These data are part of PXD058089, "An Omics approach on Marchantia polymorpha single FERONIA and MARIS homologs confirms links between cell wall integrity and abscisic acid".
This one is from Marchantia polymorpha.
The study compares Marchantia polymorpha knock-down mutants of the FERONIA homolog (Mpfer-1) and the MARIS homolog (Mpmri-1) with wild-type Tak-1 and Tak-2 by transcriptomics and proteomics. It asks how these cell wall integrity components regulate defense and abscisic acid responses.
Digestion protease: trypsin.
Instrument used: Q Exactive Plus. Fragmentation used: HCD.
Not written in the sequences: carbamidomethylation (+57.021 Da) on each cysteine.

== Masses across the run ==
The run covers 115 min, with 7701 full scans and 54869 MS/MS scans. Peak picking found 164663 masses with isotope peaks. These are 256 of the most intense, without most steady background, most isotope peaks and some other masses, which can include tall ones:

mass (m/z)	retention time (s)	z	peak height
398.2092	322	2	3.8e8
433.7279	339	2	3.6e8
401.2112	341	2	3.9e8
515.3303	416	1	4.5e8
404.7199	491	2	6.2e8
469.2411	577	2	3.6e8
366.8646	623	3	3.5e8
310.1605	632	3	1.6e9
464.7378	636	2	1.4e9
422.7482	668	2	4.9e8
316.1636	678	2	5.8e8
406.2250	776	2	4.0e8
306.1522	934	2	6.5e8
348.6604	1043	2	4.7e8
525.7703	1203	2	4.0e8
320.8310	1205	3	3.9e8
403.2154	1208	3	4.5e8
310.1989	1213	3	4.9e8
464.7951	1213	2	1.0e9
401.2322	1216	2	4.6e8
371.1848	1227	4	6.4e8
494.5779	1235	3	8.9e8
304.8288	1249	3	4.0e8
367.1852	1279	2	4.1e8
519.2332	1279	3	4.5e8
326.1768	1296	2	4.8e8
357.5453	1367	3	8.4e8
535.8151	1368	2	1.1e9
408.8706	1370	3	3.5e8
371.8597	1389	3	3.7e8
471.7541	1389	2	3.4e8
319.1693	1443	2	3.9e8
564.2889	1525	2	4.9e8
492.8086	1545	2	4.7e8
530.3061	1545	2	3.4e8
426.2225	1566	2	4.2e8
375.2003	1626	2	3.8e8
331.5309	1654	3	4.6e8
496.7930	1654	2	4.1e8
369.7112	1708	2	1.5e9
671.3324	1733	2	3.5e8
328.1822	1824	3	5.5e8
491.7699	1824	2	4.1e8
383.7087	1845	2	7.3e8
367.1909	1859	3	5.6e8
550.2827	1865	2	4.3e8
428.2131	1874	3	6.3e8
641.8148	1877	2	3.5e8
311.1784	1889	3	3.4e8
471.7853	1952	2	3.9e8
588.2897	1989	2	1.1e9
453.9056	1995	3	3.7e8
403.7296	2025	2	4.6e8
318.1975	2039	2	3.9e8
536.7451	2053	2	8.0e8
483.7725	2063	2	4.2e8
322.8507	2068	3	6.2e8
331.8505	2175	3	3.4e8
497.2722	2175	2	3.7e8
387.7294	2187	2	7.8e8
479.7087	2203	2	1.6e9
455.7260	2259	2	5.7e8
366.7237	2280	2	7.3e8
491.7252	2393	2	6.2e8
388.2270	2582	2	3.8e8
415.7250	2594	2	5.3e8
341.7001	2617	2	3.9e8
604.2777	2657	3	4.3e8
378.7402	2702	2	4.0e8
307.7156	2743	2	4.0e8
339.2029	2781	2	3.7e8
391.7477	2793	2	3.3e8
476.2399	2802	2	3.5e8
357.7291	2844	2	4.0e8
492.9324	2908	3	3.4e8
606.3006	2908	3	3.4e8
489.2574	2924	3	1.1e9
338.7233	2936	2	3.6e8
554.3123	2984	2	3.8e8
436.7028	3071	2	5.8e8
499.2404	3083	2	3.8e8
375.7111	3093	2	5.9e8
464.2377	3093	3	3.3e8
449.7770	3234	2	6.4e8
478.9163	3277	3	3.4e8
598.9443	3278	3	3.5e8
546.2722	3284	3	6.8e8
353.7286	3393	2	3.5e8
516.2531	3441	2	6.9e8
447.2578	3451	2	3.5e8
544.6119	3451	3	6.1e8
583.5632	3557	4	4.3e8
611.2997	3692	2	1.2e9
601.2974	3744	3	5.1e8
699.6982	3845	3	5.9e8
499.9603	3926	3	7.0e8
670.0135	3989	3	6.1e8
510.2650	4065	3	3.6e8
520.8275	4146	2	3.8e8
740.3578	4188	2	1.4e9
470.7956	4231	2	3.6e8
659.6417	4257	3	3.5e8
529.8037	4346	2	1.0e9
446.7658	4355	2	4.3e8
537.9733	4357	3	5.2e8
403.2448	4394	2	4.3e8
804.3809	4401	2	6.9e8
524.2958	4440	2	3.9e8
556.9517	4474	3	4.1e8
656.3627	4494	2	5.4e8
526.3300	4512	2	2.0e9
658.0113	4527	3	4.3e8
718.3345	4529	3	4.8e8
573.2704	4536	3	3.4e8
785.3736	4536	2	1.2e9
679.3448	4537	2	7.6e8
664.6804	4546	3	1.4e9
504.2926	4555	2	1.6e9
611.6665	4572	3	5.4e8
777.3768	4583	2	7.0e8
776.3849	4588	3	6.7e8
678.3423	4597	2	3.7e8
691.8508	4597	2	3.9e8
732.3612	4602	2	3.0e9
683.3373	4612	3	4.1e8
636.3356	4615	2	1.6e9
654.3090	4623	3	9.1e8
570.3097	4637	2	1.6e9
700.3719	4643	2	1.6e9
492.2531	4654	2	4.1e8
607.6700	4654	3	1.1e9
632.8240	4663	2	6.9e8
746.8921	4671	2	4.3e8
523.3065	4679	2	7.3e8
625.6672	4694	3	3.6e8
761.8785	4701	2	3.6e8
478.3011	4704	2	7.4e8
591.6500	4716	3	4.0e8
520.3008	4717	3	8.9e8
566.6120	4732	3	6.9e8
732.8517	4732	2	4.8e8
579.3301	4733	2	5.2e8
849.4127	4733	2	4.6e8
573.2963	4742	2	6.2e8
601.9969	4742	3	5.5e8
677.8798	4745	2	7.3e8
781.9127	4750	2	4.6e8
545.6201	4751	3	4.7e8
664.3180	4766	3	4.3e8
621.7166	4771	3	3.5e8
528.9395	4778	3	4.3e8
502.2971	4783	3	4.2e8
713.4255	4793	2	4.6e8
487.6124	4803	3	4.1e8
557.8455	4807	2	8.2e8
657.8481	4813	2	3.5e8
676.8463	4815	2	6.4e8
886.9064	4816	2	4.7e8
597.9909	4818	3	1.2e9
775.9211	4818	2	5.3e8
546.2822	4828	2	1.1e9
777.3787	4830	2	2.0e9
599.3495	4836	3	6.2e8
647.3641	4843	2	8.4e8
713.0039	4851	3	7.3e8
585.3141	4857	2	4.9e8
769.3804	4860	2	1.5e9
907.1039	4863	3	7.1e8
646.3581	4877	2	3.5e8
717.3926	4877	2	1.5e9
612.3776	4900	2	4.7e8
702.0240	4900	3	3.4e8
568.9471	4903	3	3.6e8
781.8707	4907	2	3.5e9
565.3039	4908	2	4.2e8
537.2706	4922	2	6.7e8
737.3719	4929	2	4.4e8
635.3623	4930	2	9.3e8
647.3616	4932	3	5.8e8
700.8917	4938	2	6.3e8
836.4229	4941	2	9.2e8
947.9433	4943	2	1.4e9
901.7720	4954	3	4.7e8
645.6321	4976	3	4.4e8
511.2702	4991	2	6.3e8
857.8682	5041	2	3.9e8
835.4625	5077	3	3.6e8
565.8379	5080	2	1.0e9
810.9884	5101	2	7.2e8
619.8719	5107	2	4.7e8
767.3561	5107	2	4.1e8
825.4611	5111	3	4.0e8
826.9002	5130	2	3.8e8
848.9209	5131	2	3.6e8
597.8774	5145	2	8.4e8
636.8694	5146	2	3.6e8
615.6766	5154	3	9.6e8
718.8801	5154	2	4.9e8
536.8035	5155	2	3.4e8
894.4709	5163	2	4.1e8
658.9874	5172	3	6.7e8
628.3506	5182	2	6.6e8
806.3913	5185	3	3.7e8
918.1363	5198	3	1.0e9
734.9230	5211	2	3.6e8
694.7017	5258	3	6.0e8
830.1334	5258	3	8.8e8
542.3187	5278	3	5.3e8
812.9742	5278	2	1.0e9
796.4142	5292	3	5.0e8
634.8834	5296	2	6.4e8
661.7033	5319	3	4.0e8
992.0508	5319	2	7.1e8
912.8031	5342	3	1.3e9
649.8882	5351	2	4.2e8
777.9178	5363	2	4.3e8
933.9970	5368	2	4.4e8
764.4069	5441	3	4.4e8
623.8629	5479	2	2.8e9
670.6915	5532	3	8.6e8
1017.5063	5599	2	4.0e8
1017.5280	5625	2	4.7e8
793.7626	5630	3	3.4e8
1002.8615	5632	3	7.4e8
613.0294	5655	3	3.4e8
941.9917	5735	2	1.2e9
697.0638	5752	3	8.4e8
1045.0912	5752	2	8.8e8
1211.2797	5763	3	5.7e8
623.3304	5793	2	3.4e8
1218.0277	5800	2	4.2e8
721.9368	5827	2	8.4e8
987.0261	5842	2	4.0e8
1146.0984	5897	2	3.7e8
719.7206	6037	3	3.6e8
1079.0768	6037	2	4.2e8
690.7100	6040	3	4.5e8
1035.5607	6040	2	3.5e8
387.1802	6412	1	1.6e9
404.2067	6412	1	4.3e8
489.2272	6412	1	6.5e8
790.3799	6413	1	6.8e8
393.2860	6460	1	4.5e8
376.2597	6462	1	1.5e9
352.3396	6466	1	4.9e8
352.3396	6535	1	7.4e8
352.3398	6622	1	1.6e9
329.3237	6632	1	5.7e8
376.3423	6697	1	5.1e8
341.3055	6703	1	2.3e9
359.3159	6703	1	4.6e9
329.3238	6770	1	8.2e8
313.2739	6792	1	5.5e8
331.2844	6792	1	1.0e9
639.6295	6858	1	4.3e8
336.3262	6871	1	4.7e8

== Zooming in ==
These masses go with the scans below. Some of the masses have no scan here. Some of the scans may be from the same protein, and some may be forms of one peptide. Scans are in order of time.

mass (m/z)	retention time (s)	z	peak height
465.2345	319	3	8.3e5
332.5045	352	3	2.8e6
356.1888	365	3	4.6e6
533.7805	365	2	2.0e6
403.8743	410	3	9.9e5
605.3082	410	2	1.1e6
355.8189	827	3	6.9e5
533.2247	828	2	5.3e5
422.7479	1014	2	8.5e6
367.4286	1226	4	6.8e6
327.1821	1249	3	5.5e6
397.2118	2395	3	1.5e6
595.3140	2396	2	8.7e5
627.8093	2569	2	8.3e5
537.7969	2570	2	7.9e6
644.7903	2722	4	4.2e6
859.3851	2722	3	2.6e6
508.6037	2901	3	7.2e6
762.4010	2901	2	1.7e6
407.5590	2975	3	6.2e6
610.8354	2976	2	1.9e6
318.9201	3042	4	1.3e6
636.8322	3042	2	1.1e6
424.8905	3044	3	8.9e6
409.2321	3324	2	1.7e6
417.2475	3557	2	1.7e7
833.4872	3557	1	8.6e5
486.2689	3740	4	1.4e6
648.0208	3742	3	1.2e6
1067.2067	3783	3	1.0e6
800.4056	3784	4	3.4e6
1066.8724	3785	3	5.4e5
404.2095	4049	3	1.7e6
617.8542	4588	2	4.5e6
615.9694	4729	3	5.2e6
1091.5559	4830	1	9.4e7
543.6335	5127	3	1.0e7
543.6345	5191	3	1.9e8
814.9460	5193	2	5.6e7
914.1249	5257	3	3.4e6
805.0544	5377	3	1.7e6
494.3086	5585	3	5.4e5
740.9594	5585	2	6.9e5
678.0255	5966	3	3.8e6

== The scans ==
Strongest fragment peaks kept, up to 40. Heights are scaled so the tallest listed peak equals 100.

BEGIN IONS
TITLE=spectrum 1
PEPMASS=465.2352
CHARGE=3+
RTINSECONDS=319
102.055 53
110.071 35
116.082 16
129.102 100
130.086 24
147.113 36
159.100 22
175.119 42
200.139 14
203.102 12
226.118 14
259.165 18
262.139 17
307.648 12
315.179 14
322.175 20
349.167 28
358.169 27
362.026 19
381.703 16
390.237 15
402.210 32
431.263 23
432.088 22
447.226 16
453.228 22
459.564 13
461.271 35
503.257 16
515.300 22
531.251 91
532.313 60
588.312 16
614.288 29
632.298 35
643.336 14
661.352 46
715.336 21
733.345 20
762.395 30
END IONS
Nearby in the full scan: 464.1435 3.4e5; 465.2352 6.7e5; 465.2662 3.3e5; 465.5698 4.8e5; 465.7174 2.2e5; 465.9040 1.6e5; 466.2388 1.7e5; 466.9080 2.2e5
Matches: {"RSASETTEAAKDK": 0.99}
Protein: Uncharacterized protein (Mp_5g09040, A0AAF6BGG7)
Peak identities: 147.113: y1 +K | 262.139: y2 +D | 390.237: y3 +K | 461.271: y4 +A | 532.313: y5 +A | 661.352: y6 +E | 762.395: y7 +T | 381.703: y7++ | 315.179: b3 +RSA | 402.210: b4 +S | 531.251: b5 +E | 632.298: b6 +T | 733.345: b7 +T | 129.102: y1-H2O | 130.086: y1-NH3 | 643.336: y6-H2O | 322.175: y6-H2O++ | 614.288: b6-H2O | 307.648: b6-H2O++ | 715.336: b7-H2O | 358.169: b7-H2O++ | 503.257: a5 | 459.564: prec-NH3+++ | 200.139: int AK | 203.102: int TT | 102.055: imm E

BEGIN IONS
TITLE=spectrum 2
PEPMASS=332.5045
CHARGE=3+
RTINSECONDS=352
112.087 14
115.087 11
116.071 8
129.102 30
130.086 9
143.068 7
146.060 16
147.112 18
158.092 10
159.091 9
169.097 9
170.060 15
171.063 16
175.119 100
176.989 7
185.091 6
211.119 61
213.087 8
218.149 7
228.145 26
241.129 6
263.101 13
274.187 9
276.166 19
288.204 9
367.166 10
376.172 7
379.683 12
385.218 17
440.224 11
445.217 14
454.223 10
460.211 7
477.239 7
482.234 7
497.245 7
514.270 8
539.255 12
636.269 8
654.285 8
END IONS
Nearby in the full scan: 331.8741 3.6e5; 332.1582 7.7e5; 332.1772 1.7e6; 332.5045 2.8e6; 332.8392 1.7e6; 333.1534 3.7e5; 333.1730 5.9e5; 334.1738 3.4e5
Matches: no peptide assigned

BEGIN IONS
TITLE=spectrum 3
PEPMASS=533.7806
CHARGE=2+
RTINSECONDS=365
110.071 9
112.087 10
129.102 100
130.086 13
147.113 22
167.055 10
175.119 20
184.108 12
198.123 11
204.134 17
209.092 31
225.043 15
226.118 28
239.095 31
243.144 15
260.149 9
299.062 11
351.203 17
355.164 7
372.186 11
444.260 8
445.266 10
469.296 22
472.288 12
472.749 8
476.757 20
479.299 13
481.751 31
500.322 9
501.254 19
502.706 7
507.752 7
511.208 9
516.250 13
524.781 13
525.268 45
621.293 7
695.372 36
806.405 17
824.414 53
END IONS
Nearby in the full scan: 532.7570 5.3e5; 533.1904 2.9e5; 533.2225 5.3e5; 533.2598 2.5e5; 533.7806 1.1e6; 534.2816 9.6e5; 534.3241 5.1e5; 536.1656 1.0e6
Matches: {"NKETDKFGK": 0.99}
Protein: SEC7 domain-containing protein (AXG93_2637s1050, A0A176VEI4)
Peak identities: 147.113: y1 +K | 204.134: y2 +G | 351.203: y3 +F | 479.299: y4 +K | 695.372: y6 +TD | 824.414: y7 +E | 476.757: y8++ +K | 243.144: b2 +NK | 372.186: b3 +E | 129.102: y1-H2O | 130.086: y1-NH3 | 806.405: y7-H2O | 226.118: b2-NH3 | 355.164: b3-NH3 | 525.268: prec-NH3++

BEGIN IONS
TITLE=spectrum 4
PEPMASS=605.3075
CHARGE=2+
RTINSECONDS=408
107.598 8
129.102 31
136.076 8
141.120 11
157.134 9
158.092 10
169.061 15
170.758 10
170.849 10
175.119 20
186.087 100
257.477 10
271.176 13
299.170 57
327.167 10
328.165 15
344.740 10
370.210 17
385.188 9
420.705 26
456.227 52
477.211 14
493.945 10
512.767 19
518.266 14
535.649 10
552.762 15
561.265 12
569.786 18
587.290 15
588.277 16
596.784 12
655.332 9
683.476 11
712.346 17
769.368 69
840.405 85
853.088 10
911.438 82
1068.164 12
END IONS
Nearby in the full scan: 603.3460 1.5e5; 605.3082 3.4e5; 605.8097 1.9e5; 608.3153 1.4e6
Matches: {"ANIAAGGHSQQR": 0.99}
Protein: Cdc23 domain-containing protein (Mp_3g23310, A0AAF6B3X3)
Peak identities: 175.119: y1 +R | 518.266: y4 +SQQ | 655.332: y5 +H | 712.346: y6 +G | 769.368: y7 +G | 385.188: y7++ | 840.405: y8 +A | 420.705: y8++ | 911.438: y9 +A | 456.227: y9++ | 512.767: y10++ +I | 569.786: y11++ +N | 186.087: b2 +AN | 299.170: b3 +I | 370.210: b4 +A | 561.265: y11-NH3++ | 169.061: b2-NH3 | 158.092: a2 | 271.176: a3 | 596.784: prec-NH3++

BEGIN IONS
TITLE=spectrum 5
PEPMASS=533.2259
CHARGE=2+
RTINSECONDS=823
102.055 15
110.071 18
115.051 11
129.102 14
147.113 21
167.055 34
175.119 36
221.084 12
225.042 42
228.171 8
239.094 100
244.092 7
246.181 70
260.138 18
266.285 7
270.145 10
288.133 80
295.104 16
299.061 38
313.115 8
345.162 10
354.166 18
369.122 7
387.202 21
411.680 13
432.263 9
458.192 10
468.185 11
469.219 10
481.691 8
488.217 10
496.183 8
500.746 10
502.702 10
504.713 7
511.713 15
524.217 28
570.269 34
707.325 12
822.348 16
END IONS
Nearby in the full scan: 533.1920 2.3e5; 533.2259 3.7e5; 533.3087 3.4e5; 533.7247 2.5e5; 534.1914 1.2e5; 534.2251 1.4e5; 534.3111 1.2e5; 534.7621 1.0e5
Matches: {"GGEDHTYMR": 0.99}
Protein: Diacylglycerol kinase (AXG93_3256s1400, A0A176VKG7)
Peak identities: 175.119: y1 +R | 469.219: y3 +YM | 570.269: y4 +T | 707.325: y5 +H | 354.166: y5++ | 822.348: y6 +D | 411.680: y6++ | 504.713: y8++ +GE | 115.051: b2 +GG | 244.092: b3 +E | 496.183: b5 +DH | 345.162: y5-H2O++ | 468.185: a5 | 524.217: prec-H2O++ | 102.055: imm E | 110.071: imm H

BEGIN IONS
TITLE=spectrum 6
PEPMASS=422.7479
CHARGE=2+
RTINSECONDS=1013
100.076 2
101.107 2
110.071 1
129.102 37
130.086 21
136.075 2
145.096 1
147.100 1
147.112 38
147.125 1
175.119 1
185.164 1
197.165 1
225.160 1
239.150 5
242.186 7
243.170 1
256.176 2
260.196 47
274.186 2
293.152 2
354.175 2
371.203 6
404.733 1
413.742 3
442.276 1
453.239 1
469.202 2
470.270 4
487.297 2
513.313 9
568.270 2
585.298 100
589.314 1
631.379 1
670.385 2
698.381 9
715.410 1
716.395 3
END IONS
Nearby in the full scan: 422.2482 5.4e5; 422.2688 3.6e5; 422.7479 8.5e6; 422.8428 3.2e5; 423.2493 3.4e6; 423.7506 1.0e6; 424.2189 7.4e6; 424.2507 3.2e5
Matches: {"VRDVDLK": 0.99}
Protein: Uncharacterized protein (Mp_6g01120, A0AAF6BMA4)
Peak identities: 147.112: y1 +K | 260.196: y2 +L | 589.314: y5 +DVD | 256.176: b2 +VR | 371.203: b3 +D | 470.270: b4 +V | 585.298: b5 +D | 293.152: b5++ | 698.381: b6 +L | 129.102: y1-H2O | 130.086: y1-NH3 | 242.186: y2-H2O | 243.170: y2-NH3 | 239.150: b2-NH3 | 354.175: b3-NH3 | 568.270: b5-NH3 | 442.276: a4 | 670.385: a6 | 413.742: prec-H2O++ | 101.107: imm K

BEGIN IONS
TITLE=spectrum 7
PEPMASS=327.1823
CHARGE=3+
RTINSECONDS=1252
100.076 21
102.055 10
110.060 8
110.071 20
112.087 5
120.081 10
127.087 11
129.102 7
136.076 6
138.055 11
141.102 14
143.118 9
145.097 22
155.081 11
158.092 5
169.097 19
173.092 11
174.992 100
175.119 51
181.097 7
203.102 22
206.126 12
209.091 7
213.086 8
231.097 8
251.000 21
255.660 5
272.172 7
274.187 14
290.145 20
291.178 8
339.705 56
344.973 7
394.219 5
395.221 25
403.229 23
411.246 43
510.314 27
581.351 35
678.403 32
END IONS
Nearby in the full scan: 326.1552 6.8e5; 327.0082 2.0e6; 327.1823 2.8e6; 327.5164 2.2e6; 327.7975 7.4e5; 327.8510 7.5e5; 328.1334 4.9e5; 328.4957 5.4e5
Matches: {"ATEPAVHVR": 0.99}
Protein: SEC7 domain-containing protein (AXG93_2637s1050, A0A176VEI4)
Peak identities: 175.119: y1 +R | 274.187: y2 +V | 411.246: y3 +H | 206.126: y3++ | 510.314: y4 +V | 255.660: y4++ | 581.351: y5 +A | 291.178: y5++ | 678.403: y6 +P | 339.705: y6++ | 173.092: b2 +AT | 158.092: y1-NH3 | 394.219: y3-NH3 | 395.221: y7-H2O++ | 155.081: b2-H2O | 145.097: a2 | 141.102: int PA-CO | 169.097: int PA | 203.102: int TE-CO | 213.086: int TE-H2O | 231.097: int TE | 102.055: imm E | 110.071: imm H | 112.087: imm R-NH3

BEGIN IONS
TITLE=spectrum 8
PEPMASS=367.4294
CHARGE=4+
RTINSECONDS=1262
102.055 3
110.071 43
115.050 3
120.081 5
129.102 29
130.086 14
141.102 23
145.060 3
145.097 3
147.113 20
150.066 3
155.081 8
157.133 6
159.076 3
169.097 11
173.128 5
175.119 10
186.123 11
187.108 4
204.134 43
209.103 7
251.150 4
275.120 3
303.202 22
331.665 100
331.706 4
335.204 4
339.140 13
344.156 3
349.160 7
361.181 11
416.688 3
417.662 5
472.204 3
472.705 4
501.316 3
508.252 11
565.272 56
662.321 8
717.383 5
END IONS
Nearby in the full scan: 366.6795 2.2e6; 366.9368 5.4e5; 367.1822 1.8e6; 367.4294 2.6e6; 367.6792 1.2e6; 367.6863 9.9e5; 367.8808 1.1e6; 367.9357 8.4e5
Matches: unassigned

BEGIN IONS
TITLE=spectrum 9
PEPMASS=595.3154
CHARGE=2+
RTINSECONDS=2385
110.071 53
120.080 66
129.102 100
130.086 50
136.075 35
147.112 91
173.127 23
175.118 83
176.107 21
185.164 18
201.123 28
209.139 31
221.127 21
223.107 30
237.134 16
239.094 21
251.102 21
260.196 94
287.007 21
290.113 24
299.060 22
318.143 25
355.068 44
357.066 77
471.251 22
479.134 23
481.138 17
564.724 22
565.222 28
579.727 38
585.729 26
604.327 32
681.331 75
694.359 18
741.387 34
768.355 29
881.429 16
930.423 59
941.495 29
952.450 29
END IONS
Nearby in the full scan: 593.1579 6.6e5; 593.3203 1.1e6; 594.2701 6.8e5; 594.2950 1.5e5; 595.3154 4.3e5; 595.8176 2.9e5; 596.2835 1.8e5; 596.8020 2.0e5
Matches: {"FTSLHSAADIK": 0.85}
Protein: SEC7 domain-containing protein (AXG93_2637s1050, A0A176VEI4)
Peak identities: 147.112: y1 +K | 260.196: y2 +I | 604.327: y6 | 741.387: y7 +H | 941.495: y9 +SL | 471.251: y9++ | 930.423: b9 | 129.102: y1-H2O | 130.086: y1-NH3 | 318.143: b3-H2O | 221.127: a2 | 110.071: imm H | 120.080: imm F

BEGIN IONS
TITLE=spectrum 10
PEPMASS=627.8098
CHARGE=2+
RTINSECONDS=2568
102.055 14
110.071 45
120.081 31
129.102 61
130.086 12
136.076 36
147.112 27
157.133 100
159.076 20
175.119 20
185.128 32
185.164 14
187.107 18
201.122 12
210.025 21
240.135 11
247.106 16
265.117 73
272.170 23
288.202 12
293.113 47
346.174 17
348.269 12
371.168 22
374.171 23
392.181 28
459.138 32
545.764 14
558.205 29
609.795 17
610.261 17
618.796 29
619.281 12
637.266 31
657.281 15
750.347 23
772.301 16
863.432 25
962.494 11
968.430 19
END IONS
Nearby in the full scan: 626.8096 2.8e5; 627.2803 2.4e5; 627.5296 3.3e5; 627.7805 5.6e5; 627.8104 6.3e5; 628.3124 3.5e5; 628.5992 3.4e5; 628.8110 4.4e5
Matches: {"EYVLLHEHSAG": 0.85}
Protein: FHA domain-containing protein (Mp_7g08770, A0AAF6BXJ1)
Peak identities: 371.168: y4 | 637.266: y6 +HE | 750.347: y7 +L | 863.432: y8 +L | 962.494: y9 +V | 293.113: b2 +EY | 392.181: b3 +V | 374.171: b3-H2O | 545.764: b9-H2O++ | 102.055: a1 | 265.117: a2 | 618.796: prec-H2O++ | 159.076: int SA | 110.071: imm H | 136.076: imm Y

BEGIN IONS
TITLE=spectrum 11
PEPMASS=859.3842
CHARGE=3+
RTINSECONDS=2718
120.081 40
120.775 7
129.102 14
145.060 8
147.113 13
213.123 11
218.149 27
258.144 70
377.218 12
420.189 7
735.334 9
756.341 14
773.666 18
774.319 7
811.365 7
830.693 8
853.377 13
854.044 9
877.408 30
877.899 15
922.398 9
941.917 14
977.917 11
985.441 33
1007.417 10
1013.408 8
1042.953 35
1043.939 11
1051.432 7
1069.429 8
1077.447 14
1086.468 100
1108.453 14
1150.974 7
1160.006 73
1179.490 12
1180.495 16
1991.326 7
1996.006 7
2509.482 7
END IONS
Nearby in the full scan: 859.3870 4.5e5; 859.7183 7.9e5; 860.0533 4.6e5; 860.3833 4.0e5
Matches: {"SGLFSDSESRPPHATSGEEEEEAK": 0.99}
Protein: BSD domain-containing protein (AXG93_2839s1440, A0A176VDN7)
Peak identities: 147.113: y1 +K | 218.149: y2 +A | 1007.417: y9 | 1108.453: y10 +T | 1179.490: y11 +A | 877.408: y16++ | 941.917: y17++ +E | 985.441: y18++ +S | 1042.953: y19++ +D | 1086.468: y20++ +S | 1160.006: y21++ +F | 773.666: y21+++ | 811.365: y22+++ +L | 145.060: b2 +SG | 258.144: b3 +L | 129.102: y1-H2O | 1077.447: y20-H2O++ | 977.917: b19-NH3++ | 853.377: prec-H2O+++ | 120.081: imm F | 1180.495: y11 13C

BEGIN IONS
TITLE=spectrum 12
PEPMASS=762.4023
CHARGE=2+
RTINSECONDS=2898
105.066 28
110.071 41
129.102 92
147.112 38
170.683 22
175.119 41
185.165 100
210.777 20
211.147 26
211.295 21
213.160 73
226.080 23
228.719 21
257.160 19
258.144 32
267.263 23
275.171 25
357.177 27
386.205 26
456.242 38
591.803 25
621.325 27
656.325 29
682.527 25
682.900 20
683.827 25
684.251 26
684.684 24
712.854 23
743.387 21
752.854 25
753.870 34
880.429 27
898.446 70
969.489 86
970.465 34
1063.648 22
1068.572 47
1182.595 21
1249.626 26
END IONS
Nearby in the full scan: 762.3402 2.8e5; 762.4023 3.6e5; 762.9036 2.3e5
Matches: {"VLENVAHPNFQQK": 0.99}
Protein: SEC7 domain-containing protein (AXG93_2637s1050, A0A176VEI4)
Peak identities: 147.112: y1 +K | 275.171: y2 +Q | 898.446: y7 | 969.489: y8 +A | 1182.595: y10 +NV | 591.803: y10++ | 656.325: y11++ +E | 213.160: b2 +VL | 456.242: b4 +EN | 1249.626: b11 | 129.102: y1-H2O | 257.160: y2-H2O | 258.144: y2-NH3 | 386.205: y3-NH3 | 185.165: a2 | 357.177: int LEN | 110.071: imm H

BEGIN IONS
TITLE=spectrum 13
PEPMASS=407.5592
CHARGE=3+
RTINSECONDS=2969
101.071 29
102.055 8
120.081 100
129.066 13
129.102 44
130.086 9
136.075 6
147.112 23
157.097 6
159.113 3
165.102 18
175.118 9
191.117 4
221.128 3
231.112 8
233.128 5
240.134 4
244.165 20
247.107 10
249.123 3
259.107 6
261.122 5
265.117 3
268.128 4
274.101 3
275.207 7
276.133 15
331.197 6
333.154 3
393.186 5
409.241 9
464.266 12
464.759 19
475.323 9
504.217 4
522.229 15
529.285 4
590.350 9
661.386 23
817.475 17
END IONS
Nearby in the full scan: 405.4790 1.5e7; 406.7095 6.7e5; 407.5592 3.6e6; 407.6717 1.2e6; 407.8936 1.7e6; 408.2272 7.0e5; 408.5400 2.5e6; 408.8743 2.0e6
Matches: {"GAFQGVADSLKK": 0.99}
Protein: Uncharacterized protein (Mp_5g09040, A0AAF6BGG7)
Peak identities: 147.112: y1 +K | 275.207: y2 +K | 475.323: y4 +SL | 590.350: y5 +D | 661.386: y6 +A | 331.197: y6++ | 817.475: y8 +GV | 409.241: y8++ | 129.066: b2 +GA | 276.133: b3 +F | 129.102: y1-H2O | 130.086: y1-NH3 | 464.266: y9-H2O++ | 464.759: y9-NH3++ | 101.071: a2 | 157.097: int GV | 274.101: int ADS | 333.154: int FQG | 120.081: imm F

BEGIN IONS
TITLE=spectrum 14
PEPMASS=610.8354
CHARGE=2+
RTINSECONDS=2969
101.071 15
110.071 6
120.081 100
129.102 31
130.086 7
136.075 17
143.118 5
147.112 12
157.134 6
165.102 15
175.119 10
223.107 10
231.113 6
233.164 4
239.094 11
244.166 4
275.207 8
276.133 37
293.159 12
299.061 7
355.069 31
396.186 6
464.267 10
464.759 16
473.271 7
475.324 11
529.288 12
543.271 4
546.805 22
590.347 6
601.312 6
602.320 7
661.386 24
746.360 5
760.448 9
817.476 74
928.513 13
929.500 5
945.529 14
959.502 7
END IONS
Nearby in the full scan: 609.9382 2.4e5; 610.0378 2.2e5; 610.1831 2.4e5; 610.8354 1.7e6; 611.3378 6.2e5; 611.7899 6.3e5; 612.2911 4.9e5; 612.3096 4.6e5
Same neutral mass as scan 13, at another charge and at about the same time. The peaks in common include that scan's b3, y1, y2, y4, y5, y6 and y8.
Matches: {"GAFQGVADSLKK": 0.99}
Protein: Uncharacterized protein (Mp_5g09040, A0AAF6BGG7)
Peak identities: 147.112: y1 +K | 275.207: y2 +K | 475.324: y4 +SL | 590.347: y5 +D | 661.386: y6 +A | 760.448: y7 +V | 817.476: y8 +G | 945.529: y9 +Q | 473.271: y9++ | 546.805: y10++ +F | 276.133: b3 +GAF | 129.102: y1-H2O | 130.086: y1-NH3 | 928.513: y9-NH3 | 464.267: y9-H2O++ | 464.759: y9-NH3++ | 101.071: a2 | 602.320: prec-NH3++ | 120.081: imm F

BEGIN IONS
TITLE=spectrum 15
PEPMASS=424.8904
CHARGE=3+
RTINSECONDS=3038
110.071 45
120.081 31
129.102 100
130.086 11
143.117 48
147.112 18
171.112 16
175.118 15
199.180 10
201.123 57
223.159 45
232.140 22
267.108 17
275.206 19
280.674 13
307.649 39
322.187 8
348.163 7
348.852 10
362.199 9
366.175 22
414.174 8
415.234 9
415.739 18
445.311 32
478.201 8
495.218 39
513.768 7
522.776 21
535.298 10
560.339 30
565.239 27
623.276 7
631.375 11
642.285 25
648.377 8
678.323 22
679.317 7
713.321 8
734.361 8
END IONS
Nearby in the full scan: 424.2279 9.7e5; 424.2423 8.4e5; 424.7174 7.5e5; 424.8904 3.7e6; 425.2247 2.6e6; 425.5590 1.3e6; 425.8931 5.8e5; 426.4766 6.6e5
Matches: {"DLHEFADGLKK": 0.99}
Protein: BSD domain-containing protein (AXG93_2839s1440, A0A176VDN7)
Peak identities: 147.112: y1 +K | 275.206: y2 +K | 445.311: y4 +GL | 223.159: y4++ | 560.339: y5 +D | 280.674: y5++ | 631.375: y6 +A | 522.776: y9++ +HEF | 348.852: y9+++ | 366.175: b3 +DLH | 495.218: b4 +E | 642.285: b5 +F | 713.321: b6 +A | 129.102: y1-H2O | 130.086: y1-NH3 | 513.768: y9-H2O++ | 348.163: b3-H2O | 201.123: a2 | 143.117: int GL-CO | 171.112: int GL | 267.108: int HE | 414.174: int HEF | 110.071: imm H | 120.081: imm F

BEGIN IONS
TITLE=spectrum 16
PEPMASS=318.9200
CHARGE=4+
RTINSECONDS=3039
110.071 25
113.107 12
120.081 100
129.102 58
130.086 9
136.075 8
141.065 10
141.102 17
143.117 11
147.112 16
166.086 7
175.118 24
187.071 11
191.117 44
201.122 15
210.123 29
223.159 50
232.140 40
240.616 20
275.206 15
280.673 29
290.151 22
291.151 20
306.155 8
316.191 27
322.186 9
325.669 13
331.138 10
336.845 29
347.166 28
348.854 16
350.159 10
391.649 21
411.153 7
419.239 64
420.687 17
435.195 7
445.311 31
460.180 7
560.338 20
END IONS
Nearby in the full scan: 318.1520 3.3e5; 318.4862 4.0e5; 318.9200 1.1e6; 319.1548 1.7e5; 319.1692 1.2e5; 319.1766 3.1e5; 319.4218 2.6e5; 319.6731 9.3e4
The same neutral mass as scan 15, in a different charge state and at about the same time. Recurring here: scan 15's y1, y2, y4, y4++, y5, y5++ and y9+++.
Matches: {"DLHEFADGLKK": 0.99}
Protein: BSD domain-containing protein (AXG93_2839s1440, A0A176VDN7)
Peak identities: 147.112: y1 +K | 275.206: y2 +K | 445.311: y4 +GL | 223.159: y4++ | 560.338: y5 +D | 280.673: y5++ | 316.191: y6++ +A | 348.854: y9+++ +HEF | 129.102: y1-H2O | 130.086: y1-NH3 | 201.122: a2 | 110.071: imm H | 120.081: imm F

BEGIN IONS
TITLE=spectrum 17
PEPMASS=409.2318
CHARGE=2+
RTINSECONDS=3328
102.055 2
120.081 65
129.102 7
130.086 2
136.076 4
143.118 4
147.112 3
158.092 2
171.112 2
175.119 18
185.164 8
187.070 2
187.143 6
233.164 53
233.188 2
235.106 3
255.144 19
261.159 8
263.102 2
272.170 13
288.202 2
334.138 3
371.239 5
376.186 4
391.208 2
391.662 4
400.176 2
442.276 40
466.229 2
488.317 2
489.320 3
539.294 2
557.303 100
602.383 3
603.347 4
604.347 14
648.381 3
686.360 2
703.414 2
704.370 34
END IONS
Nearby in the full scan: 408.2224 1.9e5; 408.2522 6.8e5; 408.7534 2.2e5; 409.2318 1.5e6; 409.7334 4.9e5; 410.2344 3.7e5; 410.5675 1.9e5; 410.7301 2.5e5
Matches: {"LFDAVPR": 0.99}
Protein: Cdc23 domain-containing protein (Mp_3g23310, A0AAF6B3X3)
Peak identities: 175.119: y1 +R | 272.170: y2 +P | 371.239: y3 +V | 442.276: y4 +A | 557.303: y5 +D | 704.370: y6 +F | 261.159: b2 +LF | 376.186: b3 +D | 158.092: y1-NH3 | 255.144: y2-NH3 | 539.294: y5-H2O | 686.360: y6-H2O | 233.164: a2 | 143.118: int AV-CO | 171.112: int AV | 187.070: int DA | 235.106: int FD-CO | 263.102: int FD | 334.138: int FDA | 120.081: imm F

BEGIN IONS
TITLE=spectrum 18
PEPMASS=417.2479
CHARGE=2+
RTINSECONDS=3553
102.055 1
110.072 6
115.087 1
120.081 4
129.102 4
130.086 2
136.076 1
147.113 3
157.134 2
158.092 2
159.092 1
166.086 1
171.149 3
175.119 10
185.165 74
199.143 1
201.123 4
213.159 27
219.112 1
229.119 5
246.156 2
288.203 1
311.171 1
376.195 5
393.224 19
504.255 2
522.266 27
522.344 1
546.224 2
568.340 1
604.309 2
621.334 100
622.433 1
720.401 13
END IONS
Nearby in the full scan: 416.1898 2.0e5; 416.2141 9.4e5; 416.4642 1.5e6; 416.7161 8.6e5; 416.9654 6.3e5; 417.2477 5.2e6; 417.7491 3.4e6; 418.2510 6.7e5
Matches: {"LVVEFAR": 0.99}
Protein: Uncharacterized protein (Mp_6g01120, A0AAF6BMA4)
Peak identities: 175.119: y1 +R | 246.156: y2 +A | 393.224: y3 +F | 522.266: y4 +E | 621.334: y5 +V | 311.171: y5++ | 720.401: y6 +V | 213.159: b2 +LV | 158.092: y1-NH3 | 376.195: y3-NH3 | 504.255: y4-H2O | 604.309: y5-NH3 | 185.165: a2 | 171.149: int VV-CO | 199.143: int VV | 201.123: int VE-CO | 219.112: int FA | 229.119: int VE | 102.055: imm E | 120.081: imm F

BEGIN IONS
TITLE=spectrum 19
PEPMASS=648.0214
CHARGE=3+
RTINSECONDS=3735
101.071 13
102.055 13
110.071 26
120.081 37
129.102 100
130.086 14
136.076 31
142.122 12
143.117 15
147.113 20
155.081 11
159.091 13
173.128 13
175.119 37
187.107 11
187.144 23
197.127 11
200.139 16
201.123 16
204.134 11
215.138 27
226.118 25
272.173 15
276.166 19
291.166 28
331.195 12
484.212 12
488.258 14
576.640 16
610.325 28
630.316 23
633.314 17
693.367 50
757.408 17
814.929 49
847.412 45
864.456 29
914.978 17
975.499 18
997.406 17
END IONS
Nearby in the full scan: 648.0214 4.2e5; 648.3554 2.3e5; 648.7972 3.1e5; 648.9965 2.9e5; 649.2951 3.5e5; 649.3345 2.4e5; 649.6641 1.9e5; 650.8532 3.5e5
Matches: {"LTVDKPELAKDVEVETR": 0.99}
Protein: SEC7 domain-containing protein (AXG93_2637s1050, A0A176VEI4)
Peak identities: 175.119: y1 +R | 276.166: y2 +T | 633.314: y5 +EVE | 847.412: y7 +DV | 975.499: y8 +K | 488.258: y8++ | 693.367: y12++ | 757.408: y13++ +K | 814.929: y14++ +D | 864.456: y15++ +V | 576.640: y15+++ | 914.978: y16++ +T | 610.325: y16+++ | 215.138: b2 +LT | 197.127: b2-H2O | 187.144: a2 | 173.128: int TV-CO | 200.139: int AK | 201.123: int TV | 102.055: imm E

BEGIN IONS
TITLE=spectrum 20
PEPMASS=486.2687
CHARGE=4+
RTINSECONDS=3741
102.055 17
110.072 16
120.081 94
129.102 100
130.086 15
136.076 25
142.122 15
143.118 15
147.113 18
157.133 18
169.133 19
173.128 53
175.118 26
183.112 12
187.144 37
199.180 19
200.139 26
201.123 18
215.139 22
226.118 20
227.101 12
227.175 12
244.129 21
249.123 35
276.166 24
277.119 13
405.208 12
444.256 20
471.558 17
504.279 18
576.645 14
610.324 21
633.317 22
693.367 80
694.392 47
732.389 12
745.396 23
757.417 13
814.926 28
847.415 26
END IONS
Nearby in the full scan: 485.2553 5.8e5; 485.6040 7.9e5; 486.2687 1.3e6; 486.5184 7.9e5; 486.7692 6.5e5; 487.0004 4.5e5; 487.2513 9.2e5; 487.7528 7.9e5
The same neutral mass as scan 19, at another charge and at about the same time. Recurring here: that scan's y2, y5, y7, y12++, y13++, y14++, y15+++ and y16+++.
Matches: {"LTVDKPELAKDVEVETR": 0.99}
Protein: SEC7 domain-containing protein (AXG93_2637s1050, A0A176VEI4)
Peak identities: 175.118: y1 +R | 276.166: y2 +T | 405.208: y3 +E | 504.279: y4 +V | 633.317: y5 +E | 732.389: y6 +V | 847.415: y7 +D | 693.367: y12++ | 757.417: y13++ +K | 814.926: y14++ +D | 576.645: y15+++ +V | 610.324: y16+++ +T | 215.139: b2 +LT | 244.129: y4-NH3++ | 187.144: a2 | 102.055: imm E

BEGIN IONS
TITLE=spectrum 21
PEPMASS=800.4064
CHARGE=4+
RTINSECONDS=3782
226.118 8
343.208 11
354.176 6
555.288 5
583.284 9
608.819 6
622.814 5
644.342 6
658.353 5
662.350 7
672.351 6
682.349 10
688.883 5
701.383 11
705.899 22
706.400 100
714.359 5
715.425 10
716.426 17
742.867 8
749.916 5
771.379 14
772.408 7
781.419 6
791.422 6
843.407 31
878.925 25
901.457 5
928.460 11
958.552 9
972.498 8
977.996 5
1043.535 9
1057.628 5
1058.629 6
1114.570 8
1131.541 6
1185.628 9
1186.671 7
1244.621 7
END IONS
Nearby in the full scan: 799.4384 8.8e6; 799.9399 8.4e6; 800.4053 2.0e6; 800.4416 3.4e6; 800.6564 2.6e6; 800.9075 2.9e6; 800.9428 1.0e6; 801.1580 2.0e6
Matches: {"EKFASVPSGGGGGIVVASGGGGGGAAAAAEAPKAEEK": 0.90}
Protein: Uncharacterized protein (AXG93_1130s1180, A0A176VIV8)
Peak identities: 701.383: y6 | 901.457: y8 +EA | 972.498: y9 +A | 1043.535: y10 +A | 1114.570: y11 +A | 714.359: y16++ | 742.867: y17++ +G | 771.379: y18++ +G | 843.407: y20++ +SG | 878.925: y21++ +A | 928.460: y22++ +V | 977.996: y23++ +V | 662.350: b6 | 1131.541: b13 | 1244.621: b14 +I | 622.814: b14++ | 672.351: b15++ +V | 644.342: b6-H2O

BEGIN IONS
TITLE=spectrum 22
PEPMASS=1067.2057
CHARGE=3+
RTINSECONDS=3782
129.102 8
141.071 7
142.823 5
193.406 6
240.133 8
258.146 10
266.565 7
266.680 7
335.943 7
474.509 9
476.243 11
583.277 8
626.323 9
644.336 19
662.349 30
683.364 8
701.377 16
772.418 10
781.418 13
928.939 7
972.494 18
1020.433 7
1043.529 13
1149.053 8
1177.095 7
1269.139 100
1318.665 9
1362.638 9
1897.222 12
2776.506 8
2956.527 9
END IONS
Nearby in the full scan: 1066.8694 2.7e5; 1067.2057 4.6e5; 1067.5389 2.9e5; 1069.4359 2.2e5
Matches: {"EKFASVPSGGGGGIVVASGGGGGGAAAAAEAPKAEEK selected as M+1": 0.90}
Protein: Uncharacterized protein (AXG93_1130s1180, A0A176VIV8)
Peak identities: 701.377: y6 | 772.418: y7 +A | 972.494: y9 +AE | 1043.529: y10 +A | 1177.095: y29++ | 1269.139: y31++ +PS | 1318.665: y32++ +V | 258.146: b2 +EK | 476.243: b4 +FA | 662.349: b6 +SV | 129.102: y1-H2O | 683.364: y6-H2O | 240.133: b2-H2O | 644.336: b6-H2O

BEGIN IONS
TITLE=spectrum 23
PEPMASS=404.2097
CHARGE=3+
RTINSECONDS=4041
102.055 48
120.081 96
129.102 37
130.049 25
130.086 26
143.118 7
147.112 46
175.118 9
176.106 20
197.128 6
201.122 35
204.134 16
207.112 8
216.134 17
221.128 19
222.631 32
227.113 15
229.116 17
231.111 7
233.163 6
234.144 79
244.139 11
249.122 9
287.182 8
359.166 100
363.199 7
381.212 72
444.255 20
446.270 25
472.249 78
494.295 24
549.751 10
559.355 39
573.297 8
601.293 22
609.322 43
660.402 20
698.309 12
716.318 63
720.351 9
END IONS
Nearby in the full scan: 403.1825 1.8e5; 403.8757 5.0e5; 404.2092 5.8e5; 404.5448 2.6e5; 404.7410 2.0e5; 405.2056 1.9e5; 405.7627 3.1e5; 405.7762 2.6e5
Matches: {"SRDLEDLFSK selected as M+1": 0.99}
Protein: Uncharacterized protein (Mp_6g01120, A0AAF6BMA4)
Peak identities: 147.112: y1 +K | 234.144: y2 +S | 381.212: y3 +F | 494.295: y4 +L | 609.322: y5 +D | 244.139: b2 +SR | 359.166: b3 +D | 472.249: b4 +L | 601.293: b5 +E | 716.318: b6 +D | 129.102: y1-H2O | 130.086: y1-NH3 | 216.134: y2-H2O | 363.199: y3-H2O | 720.351: y6-H2O | 227.113: b2-NH3 | 698.309: b6-H2O | 444.255: a4 | 573.297: a5 | 201.122: int DL-CO | 229.116: int DL | 102.055: imm E | 120.081: imm F

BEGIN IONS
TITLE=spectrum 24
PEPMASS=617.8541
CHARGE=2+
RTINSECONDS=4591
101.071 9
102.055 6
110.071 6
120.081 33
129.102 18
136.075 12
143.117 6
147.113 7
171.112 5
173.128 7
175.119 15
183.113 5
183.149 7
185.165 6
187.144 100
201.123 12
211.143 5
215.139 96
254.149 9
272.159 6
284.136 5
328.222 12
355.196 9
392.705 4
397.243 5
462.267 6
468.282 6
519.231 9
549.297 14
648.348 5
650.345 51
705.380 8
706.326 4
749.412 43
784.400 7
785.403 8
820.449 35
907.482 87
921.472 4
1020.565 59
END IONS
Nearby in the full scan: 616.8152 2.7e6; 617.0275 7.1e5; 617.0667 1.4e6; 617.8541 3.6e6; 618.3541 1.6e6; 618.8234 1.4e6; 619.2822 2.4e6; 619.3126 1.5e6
Matches: {"TLLSAVTSSSLR": 0.99}
Protein: SEC7 domain-containing protein (AXG93_2637s1050, A0A176VEI4)
Peak identities: 175.119: y1 +R | 462.267: y4 +SSL | 549.297: y5 +S | 650.345: y6 +T | 749.412: y7 +V | 820.449: y8 +A | 907.482: y9 +S | 1020.565: y10 +L | 215.139: b2 +TL | 328.222: b3 +L | 397.243: b4-H2O | 468.282: b5-H2O | 187.144: a2 | 143.117: int AV-CO | 171.112: int AV | 173.128: int LS-CO | 183.113: int LS-H2O | 201.123: int LS | 254.149: int LSA-H2O | 272.159: int LSA

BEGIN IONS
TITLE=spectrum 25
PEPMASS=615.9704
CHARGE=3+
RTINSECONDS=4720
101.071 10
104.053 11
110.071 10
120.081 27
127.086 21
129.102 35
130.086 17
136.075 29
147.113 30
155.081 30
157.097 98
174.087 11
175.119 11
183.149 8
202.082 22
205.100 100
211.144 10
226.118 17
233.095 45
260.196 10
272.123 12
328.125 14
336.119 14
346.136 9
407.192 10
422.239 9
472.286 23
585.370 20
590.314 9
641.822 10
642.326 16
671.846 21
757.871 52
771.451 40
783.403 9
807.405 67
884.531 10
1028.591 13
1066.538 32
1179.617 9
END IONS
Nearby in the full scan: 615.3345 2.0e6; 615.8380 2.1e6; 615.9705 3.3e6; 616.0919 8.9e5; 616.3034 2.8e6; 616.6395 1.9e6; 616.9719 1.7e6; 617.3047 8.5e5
Matches: {"TMVGDYLGEKEEFSLK": 0.90}
Protein: SEC7 domain-containing protein (AXG93_2637s1050, A0A176VEI4)
Peak identities: 147.113: y1 +K | 260.196: y2 +L | 1066.538: y9 | 1179.617: y10 +L | 590.314: y10++ | 671.846: y11++ +Y | 757.871: y13++ +GD | 807.405: y14++ +V | 233.095: b2 +TM | 129.102: y1-H2O | 130.086: y1-NH3 | 205.100: a2 | 157.097: int VG | 272.123: int VGD | 336.119: int GDY | 104.053: imm M | 120.081: imm F | 136.075: imm Y
Probably mixed in: NSGSIWLSPIR [z=2] - 175.119: y1 | 202.082: b2 | 346.136: b4 | 472.286: y4 | 585.370: y5 | 771.451: y6 | 884.531: y7 | 1028.591: y9

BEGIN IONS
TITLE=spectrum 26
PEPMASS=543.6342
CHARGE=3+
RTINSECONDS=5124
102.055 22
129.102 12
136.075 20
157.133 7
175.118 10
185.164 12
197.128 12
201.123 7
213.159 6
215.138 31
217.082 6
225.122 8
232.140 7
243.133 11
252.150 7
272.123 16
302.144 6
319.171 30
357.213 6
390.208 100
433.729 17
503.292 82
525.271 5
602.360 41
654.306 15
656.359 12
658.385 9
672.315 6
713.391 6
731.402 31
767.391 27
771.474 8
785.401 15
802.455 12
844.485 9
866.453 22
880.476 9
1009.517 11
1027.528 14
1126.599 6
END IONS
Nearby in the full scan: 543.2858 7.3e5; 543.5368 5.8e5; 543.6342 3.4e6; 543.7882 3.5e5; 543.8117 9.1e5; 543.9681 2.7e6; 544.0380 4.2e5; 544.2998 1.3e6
Matches: {"ELEGKDILEVLASGR": 0.65, "ELEGKDILEVIASGR": 0.30}
Leucine and isoleucine cannot be told apart here.
Protein: Uncharacterized protein (AXG93_1130s1180, A0A176VIV8)
Peak identities (top candidate): 175.118: y1 +R | 232.140: y2 +G | 319.171: y3 +S | 390.208: y4 +A | 503.292: y5 +L | 252.150: y5++ | 602.360: y6 +V | 731.402: y7 +E | 844.485: y8 +L | 243.133: b2 +EL | 672.315: b6 | 785.401: b7 +I | 1027.528: b9 +LE | 1126.599: b10 +V | 302.144: y3-NH3 | 713.391: y7-H2O | 225.122: b2-H2O | 654.306: b6-H2O | 767.391: b7-H2O | 880.476: b8-H2O | 1009.517: b9-H2O | 102.055: a1 | 215.138: a2 | 185.164: int VL-CO | 213.159: int VL | 357.213: int KDI

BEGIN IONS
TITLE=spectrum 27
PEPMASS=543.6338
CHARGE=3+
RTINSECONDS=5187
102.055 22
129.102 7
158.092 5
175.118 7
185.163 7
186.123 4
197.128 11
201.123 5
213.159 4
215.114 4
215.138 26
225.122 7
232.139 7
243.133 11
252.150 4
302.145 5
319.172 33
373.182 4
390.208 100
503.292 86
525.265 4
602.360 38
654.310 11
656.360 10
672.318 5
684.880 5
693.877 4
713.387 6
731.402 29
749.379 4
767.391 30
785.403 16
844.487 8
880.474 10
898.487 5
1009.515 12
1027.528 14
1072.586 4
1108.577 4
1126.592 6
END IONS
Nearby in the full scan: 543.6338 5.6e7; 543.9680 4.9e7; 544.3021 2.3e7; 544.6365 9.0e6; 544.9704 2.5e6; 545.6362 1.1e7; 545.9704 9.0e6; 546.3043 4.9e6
Matches: {"ELEGKDILEVLASGR": 0.65, "ELEGKDILEVIASGR": 0.30}
Leucine and isoleucine cannot be told apart here.
Protein: Uncharacterized protein (AXG93_1130s1180, A0A176VIV8)
Peak identities (top candidate): 175.118: y1 +R | 232.139: y2 +G | 319.172: y3 +S | 390.208: y4 +A | 503.292: y5 +L | 252.150: y5++ | 602.360: y6 +V | 731.402: y7 +E | 844.487: y8 +L | 693.877: y13++ | 243.133: b2 +EL | 672.318: b6 | 785.403: b7 +I | 898.487: b8 +L | 1027.528: b9 +E | 1126.592: b10 +V | 158.092: y1-NH3 | 215.114: y2-NH3 | 302.145: y3-NH3 | 373.182: y4-NH3 | 713.387: y7-H2O | 684.880: y13-H2O++ | 225.122: b2-H2O | 654.310: b6-H2O | 767.391: b7-H2O | 880.474: b8-H2O | 1009.515: b9-H2O | 1108.577: b10-H2O | 102.055: a1 | 215.138: a2 | 185.163: int VL-CO | 186.123: int GK | 213.159: int VL

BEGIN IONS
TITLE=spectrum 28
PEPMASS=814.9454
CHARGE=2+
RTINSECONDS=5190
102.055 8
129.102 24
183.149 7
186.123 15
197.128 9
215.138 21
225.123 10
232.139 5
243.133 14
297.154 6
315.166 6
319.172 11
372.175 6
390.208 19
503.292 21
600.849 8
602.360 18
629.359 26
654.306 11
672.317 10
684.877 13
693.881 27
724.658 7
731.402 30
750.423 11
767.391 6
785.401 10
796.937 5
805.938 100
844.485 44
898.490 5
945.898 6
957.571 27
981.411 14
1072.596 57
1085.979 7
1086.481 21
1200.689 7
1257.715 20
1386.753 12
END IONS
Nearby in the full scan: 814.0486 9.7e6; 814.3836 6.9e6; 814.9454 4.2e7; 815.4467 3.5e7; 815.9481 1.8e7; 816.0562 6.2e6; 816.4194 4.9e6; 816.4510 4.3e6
Matches: {"ELEGKDILEVLASGR": 0.65, "ELEGKDILEVIASGR": 0.30}
Leucine and isoleucine cannot be told apart here.
Protein: Uncharacterized protein (AXG93_1130s1180, A0A176VIV8)
Peak identities (top candidate): 232.139: y2 +GR | 319.172: y3 +S | 390.208: y4 +A | 503.292: y5 +L | 602.360: y6 +V | 731.402: y7 +E | 844.485: y8 +L | 957.571: y9 +I | 1072.596: y10 +D | 1200.689: y11 +K | 600.849: y11++ | 1257.715: y12 +G | 629.359: y12++ | 1386.753: y13 +E | 693.881: y13++ | 750.423: y14++ +L | 243.133: b2 +EL | 372.175: b3 +E | 672.317: b6 +GKD | 785.401: b7 +I | 898.490: b8 +L | 684.877: y13-H2O++ | 225.123: b2-H2O | 654.306: b6-H2O | 767.391: b7-H2O | 102.055: a1 | 215.138: a2 | 805.938: prec-H2O++ | 186.123: int GK | 297.154: int EGK-H2O | 315.166: int EGK

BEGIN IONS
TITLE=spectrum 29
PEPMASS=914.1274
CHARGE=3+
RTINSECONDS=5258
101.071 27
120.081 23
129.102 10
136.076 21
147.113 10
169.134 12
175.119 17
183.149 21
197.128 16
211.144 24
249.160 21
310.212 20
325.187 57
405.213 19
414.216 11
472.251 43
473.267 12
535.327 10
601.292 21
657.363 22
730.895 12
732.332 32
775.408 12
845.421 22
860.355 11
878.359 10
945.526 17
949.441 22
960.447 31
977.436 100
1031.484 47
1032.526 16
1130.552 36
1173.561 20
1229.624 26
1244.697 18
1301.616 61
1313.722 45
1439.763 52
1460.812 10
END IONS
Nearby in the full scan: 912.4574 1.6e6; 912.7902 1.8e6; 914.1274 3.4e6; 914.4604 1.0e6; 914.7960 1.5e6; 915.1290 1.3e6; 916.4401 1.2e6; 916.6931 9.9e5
Matches: {"RMEADSSTVPVQPIVVADLMEPAER": 0.99}
Protein: SEC7 domain-containing protein (AXG93_2637s1050, A0A176VEI4)
Peak identities: 175.119: y1 +R | 472.251: y4 +PAE | 601.292: y5 +E | 732.332: y6 +M | 845.421: y7 +L | 960.447: y8 +D | 1031.484: y9 +A | 1130.552: y10 +V | 1229.624: y11 +V | 1439.763: y13 +PI | 878.359: b8 | 977.436: b9 +V | 1173.561: b11 +PV | 1301.616: b12 +Q | 775.408: y14-H2O++ | 860.355: b8-H2O | 949.441: a9 | 169.134: int VP-CO | 183.149: int PI-CO | 197.128: int VP | 211.144: int PI | 310.212: int PIV | 325.187: int PVQ | 535.327: int PVQPI | 101.071: imm Q

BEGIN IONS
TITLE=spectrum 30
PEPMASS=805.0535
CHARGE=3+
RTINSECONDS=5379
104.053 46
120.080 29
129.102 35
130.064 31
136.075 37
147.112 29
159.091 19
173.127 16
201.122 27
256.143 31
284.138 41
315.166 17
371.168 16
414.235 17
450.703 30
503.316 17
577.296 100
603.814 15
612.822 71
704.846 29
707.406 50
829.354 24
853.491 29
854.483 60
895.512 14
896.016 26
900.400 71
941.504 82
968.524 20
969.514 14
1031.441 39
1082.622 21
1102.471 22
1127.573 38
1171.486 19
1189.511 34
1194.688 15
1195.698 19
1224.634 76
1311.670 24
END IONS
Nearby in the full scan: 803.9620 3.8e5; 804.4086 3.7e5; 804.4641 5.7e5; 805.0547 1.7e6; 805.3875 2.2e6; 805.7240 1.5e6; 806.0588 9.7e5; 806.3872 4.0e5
Matches: {"KDEQQAEAMASPWSFGFGSLVK": 0.99}
Protein: BSD domain-containing protein (AXG93_2839s1440, A0A176VDN7)
Peak identities: 147.112: y1 +K | 503.316: y5 | 707.406: y7 +GF | 854.483: y8 +F | 941.504: y9 +S | 1127.573: y10 +W | 1224.634: y11 +P | 612.822: y11++ | 1311.670: y12 +S | 829.354: b7 | 900.400: b8 +A | 450.703: b8++ | 1031.441: b9 +M | 1102.471: b10 +A | 1189.511: b11 +S | 129.102: y1-H2O | 603.814: y11-H2O++ | 1171.486: b11-H2O | 173.127: int SL-CO | 201.122: int SL | 256.143: int PW-CO | 284.138: int PW | 371.168: int SPW | 104.053: imm M | 120.080: imm F | 159.091: imm W

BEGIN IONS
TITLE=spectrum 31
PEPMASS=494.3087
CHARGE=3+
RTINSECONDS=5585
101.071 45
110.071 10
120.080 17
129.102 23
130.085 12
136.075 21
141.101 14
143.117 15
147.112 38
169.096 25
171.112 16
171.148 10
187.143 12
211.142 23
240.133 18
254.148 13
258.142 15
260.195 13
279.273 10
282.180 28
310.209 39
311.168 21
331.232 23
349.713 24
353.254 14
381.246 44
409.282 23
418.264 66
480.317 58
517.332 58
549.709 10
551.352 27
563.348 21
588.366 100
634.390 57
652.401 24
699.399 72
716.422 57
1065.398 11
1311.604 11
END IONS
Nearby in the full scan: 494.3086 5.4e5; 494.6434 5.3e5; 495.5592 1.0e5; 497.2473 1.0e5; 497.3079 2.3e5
Matches: {"APLVVATLQAVSALK": 0.99}
Protein: SEC7 domain-containing protein (AXG93_2637s1050, A0A176VEI4)
Peak identities: 147.112: y1 +K | 260.195: y2 +L | 331.232: y3 +A | 418.264: y4 +S | 517.332: y5 +V | 588.366: y6 +A | 716.422: y7 +Q | 169.096: b2 +AP | 282.180: b3 +L | 381.246: b4 +V | 480.317: b5 +V | 551.352: b6 +A | 652.401: b7 +T | 129.102: y1-H2O | 130.085: y1-NH3 | 699.399: y7-NH3 | 349.713: y7-H2O++ | 634.390: b7-H2O | 141.101: a2 | 353.254: a4 | 143.117: int VA-CO | 171.112: int VA | 211.142: int PL | 240.133: int AVS-H2O | 258.142: int AVS | 310.209: int PLV | 409.282: int PLVV | 101.071: imm Q

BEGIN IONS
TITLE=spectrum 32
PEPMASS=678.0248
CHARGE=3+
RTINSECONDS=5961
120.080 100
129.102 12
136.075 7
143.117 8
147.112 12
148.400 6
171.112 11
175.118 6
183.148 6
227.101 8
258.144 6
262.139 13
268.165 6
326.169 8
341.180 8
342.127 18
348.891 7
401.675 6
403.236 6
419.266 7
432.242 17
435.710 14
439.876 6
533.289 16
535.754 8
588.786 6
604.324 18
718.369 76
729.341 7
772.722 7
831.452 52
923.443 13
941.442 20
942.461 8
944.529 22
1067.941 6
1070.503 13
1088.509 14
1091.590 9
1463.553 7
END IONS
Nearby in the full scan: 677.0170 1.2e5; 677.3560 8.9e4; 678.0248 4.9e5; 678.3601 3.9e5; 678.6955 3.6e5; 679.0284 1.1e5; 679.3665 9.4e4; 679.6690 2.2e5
Matches: {"LGSTPEDVAAFLINATGLDK": 0.99}
Protein: SEC7 domain-containing protein (AXG93_2637s1050, A0A176VEI4)
Peak identities: 147.112: y1 +K | 262.139: y2 +D | 432.242: y4 +GL | 533.289: y5 +T | 604.324: y6 +A | 718.369: y7 +N | 831.452: y8 +I | 944.529: y9 +L | 1091.590: y10 +F | 171.112: b2 +LG | 258.144: b3 +S | 941.442: b10 | 1088.509: b11 +F | 129.102: y1-H2O | 341.180: b4-H2O | 923.443: b10-H2O | 1070.503: b11-H2O | 143.117: a2 | 227.101: int PE | 342.127: int PED | 120.080: imm F

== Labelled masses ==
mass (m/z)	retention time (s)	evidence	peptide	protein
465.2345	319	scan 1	RSASETTEAAKDK	Uncharacterized protein (A0AAF6BGG7)
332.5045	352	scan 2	no label	-
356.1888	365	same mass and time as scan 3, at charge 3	NKETDKFGK	SEC7 domain-containing protein (A0A176VEI4)
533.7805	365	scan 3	NKETDKFGK	SEC7 domain-containing protein (A0A176VEI4)
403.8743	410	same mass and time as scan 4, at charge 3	ANIAAGGHSQQR	Cdc23 domain-containing protein (A0AAF6B3X3)
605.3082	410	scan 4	ANIAAGGHSQQR	Cdc23 domain-containing protein (A0AAF6B3X3)
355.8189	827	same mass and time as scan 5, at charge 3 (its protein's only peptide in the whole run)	GGEDHTYMR	Diacylglycerol kinase (A0A176VKG7) (rests on one peptide)
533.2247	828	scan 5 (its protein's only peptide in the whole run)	GGEDHTYMR	Diacylglycerol kinase (A0A176VKG7) (rests on one peptide)
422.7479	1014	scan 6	VRDVDLK	Uncharacterized protein (A0AAF6BMA4)
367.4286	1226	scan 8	no label	-
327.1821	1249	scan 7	ATEPAVHVR	SEC7 domain-containing protein (A0A176VEI4)
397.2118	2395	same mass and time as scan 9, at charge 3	FTSLHSAADIK	SEC7 domain-containing protein (A0A176VEI4)
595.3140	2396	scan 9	FTSLHSAADIK	SEC7 domain-containing protein (A0A176VEI4)
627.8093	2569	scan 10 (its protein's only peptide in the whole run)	EYVLLHEHSAG	FHA domain-containing protein (A0AAF6BXJ1) (rests on one peptide)
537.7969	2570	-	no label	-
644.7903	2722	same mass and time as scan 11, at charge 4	SGLFSDSESRPPHATSGEEEEEAK	BSD domain-containing protein (A0A176VDN7)
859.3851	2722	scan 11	SGLFSDSESRPPHATSGEEEEEAK	BSD domain-containing protein (A0A176VDN7)
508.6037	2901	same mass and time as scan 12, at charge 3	VLENVAHPNFQQK	SEC7 domain-containing protein (A0A176VEI4)
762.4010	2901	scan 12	VLENVAHPNFQQK	SEC7 domain-containing protein (A0A176VEI4)
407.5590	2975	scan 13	GAFQGVADSLKK	Uncharacterized protein (A0AAF6BGG7)
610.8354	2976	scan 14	GAFQGVADSLKK	Uncharacterized protein (A0AAF6BGG7)
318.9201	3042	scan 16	DLHEFADGLKK	BSD domain-containing protein (A0A176VDN7)
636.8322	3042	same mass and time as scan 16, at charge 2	DLHEFADGLKK	BSD domain-containing protein (A0A176VDN7)
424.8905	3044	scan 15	DLHEFADGLKK	BSD domain-containing protein (A0A176VDN7)
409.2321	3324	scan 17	LFDAVPR	Cdc23 domain-containing protein (A0AAF6B3X3)
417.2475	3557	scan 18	LVVEFAR	Uncharacterized protein (A0AAF6BMA4)
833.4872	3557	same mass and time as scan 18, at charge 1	LVVEFAR	Uncharacterized protein (A0AAF6BMA4)
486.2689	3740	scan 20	LTVDKPELAKDVEVETR	SEC7 domain-containing protein (A0A176VEI4)
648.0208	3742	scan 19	LTVDKPELAKDVEVETR	SEC7 domain-containing protein (A0A176VEI4)
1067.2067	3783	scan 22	EKFASVPSGGGGGIVVASGGGGGGAAAAAEAPKAEEK selected as M+1	Uncharacterized protein (A0A176VIV8)
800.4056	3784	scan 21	EKFASVPSGGGGGIVVASGGGGGGAAAAAEAPKAEEK	Uncharacterized protein (A0A176VIV8)
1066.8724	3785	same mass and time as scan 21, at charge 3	EKFASVPSGGGGGIVVASGGGGGGAAAAAEAPKAEEK	Uncharacterized protein (A0A176VIV8)
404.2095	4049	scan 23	SRDLEDLFSK selected as M+1	Uncharacterized protein (A0AAF6BMA4)
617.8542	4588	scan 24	TLLSAVTSSSLR	SEC7 domain-containing protein (A0A176VEI4)
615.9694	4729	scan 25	TMVGDYLGEKEEFSLK	SEC7 domain-containing protein (A0A176VEI4)
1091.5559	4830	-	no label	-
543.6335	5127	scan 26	ELEGKDILEVLASGR (I or L uncertain)	Uncharacterized protein (A0A176VIV8)
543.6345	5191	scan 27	ELEGKDILEVLASGR (I or L uncertain)	Uncharacterized protein (A0A176VIV8)
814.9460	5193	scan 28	ELEGKDILEVLASGR (I or L uncertain)	Uncharacterized protein (A0A176VIV8)
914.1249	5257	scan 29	RMEADSSTVPVQPIVVADLMEPAER	SEC7 domain-containing protein (A0A176VEI4)
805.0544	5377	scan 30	KDEQQAEAMASPWSFGFGSLVK	BSD domain-containing protein (A0A176VDN7)
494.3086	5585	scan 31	APLVVATLQAVSALK	SEC7 domain-containing protein (A0A176VEI4)
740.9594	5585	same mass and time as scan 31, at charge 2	APLVVATLQAVSALK	SEC7 domain-containing protein (A0A176VEI4)
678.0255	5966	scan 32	LGSTPEDVAAFLINATGLDK	SEC7 domain-containing protein (A0A176VEI4)

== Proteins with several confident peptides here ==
- Scans 1, 13 and 14: 2 peptides of Uncharacterized protein (Mp_5g09040, A0AAF6BGG7). These scans cover residues 73-85 and 175-186 of its 186 residues.
- Scans 3, 7, 9, 12, 19, 20, 24, 25, 29, 31 and 32: 10 peptides of SEC7 domain-containing protein (AXG93_2637s1050, A0A176VEI4). These scans cover residues 330-341, 384-408, 625-637, 811-846, 1099-1109, 1478-1486, 1576-1584, 1826-1842 and 1894-1908 of its 1955 residues.
- Scans 4 and 17: 2 peptides of Cdc23 domain-containing protein (Mp_3g23310, A0AAF6B3X3). These scans cover residues 289-300 and 329-335 of its 765 residues.
- Scans 6, 18 and 23: 3 peptides of Uncharacterized protein (Mp_6g01120, A0AAF6BMA4). These scans cover residues 25-34, 38-44 and 75-81 of its 309 residues.
- Scans 11, 15, 16 and 30: 3 peptides of BSD domain-containing protein (AXG93_2839s1440, A0A176VDN7). These scans cover residues 63-86, 96-117 and 133-143 of its 527 residues.
- Scans 21, 22, 26, 27 and 28: 2 peptides of Uncharacterized protein (AXG93_1130s1180, A0A176VIV8). These scans cover residues 45-96 of its 117 residues.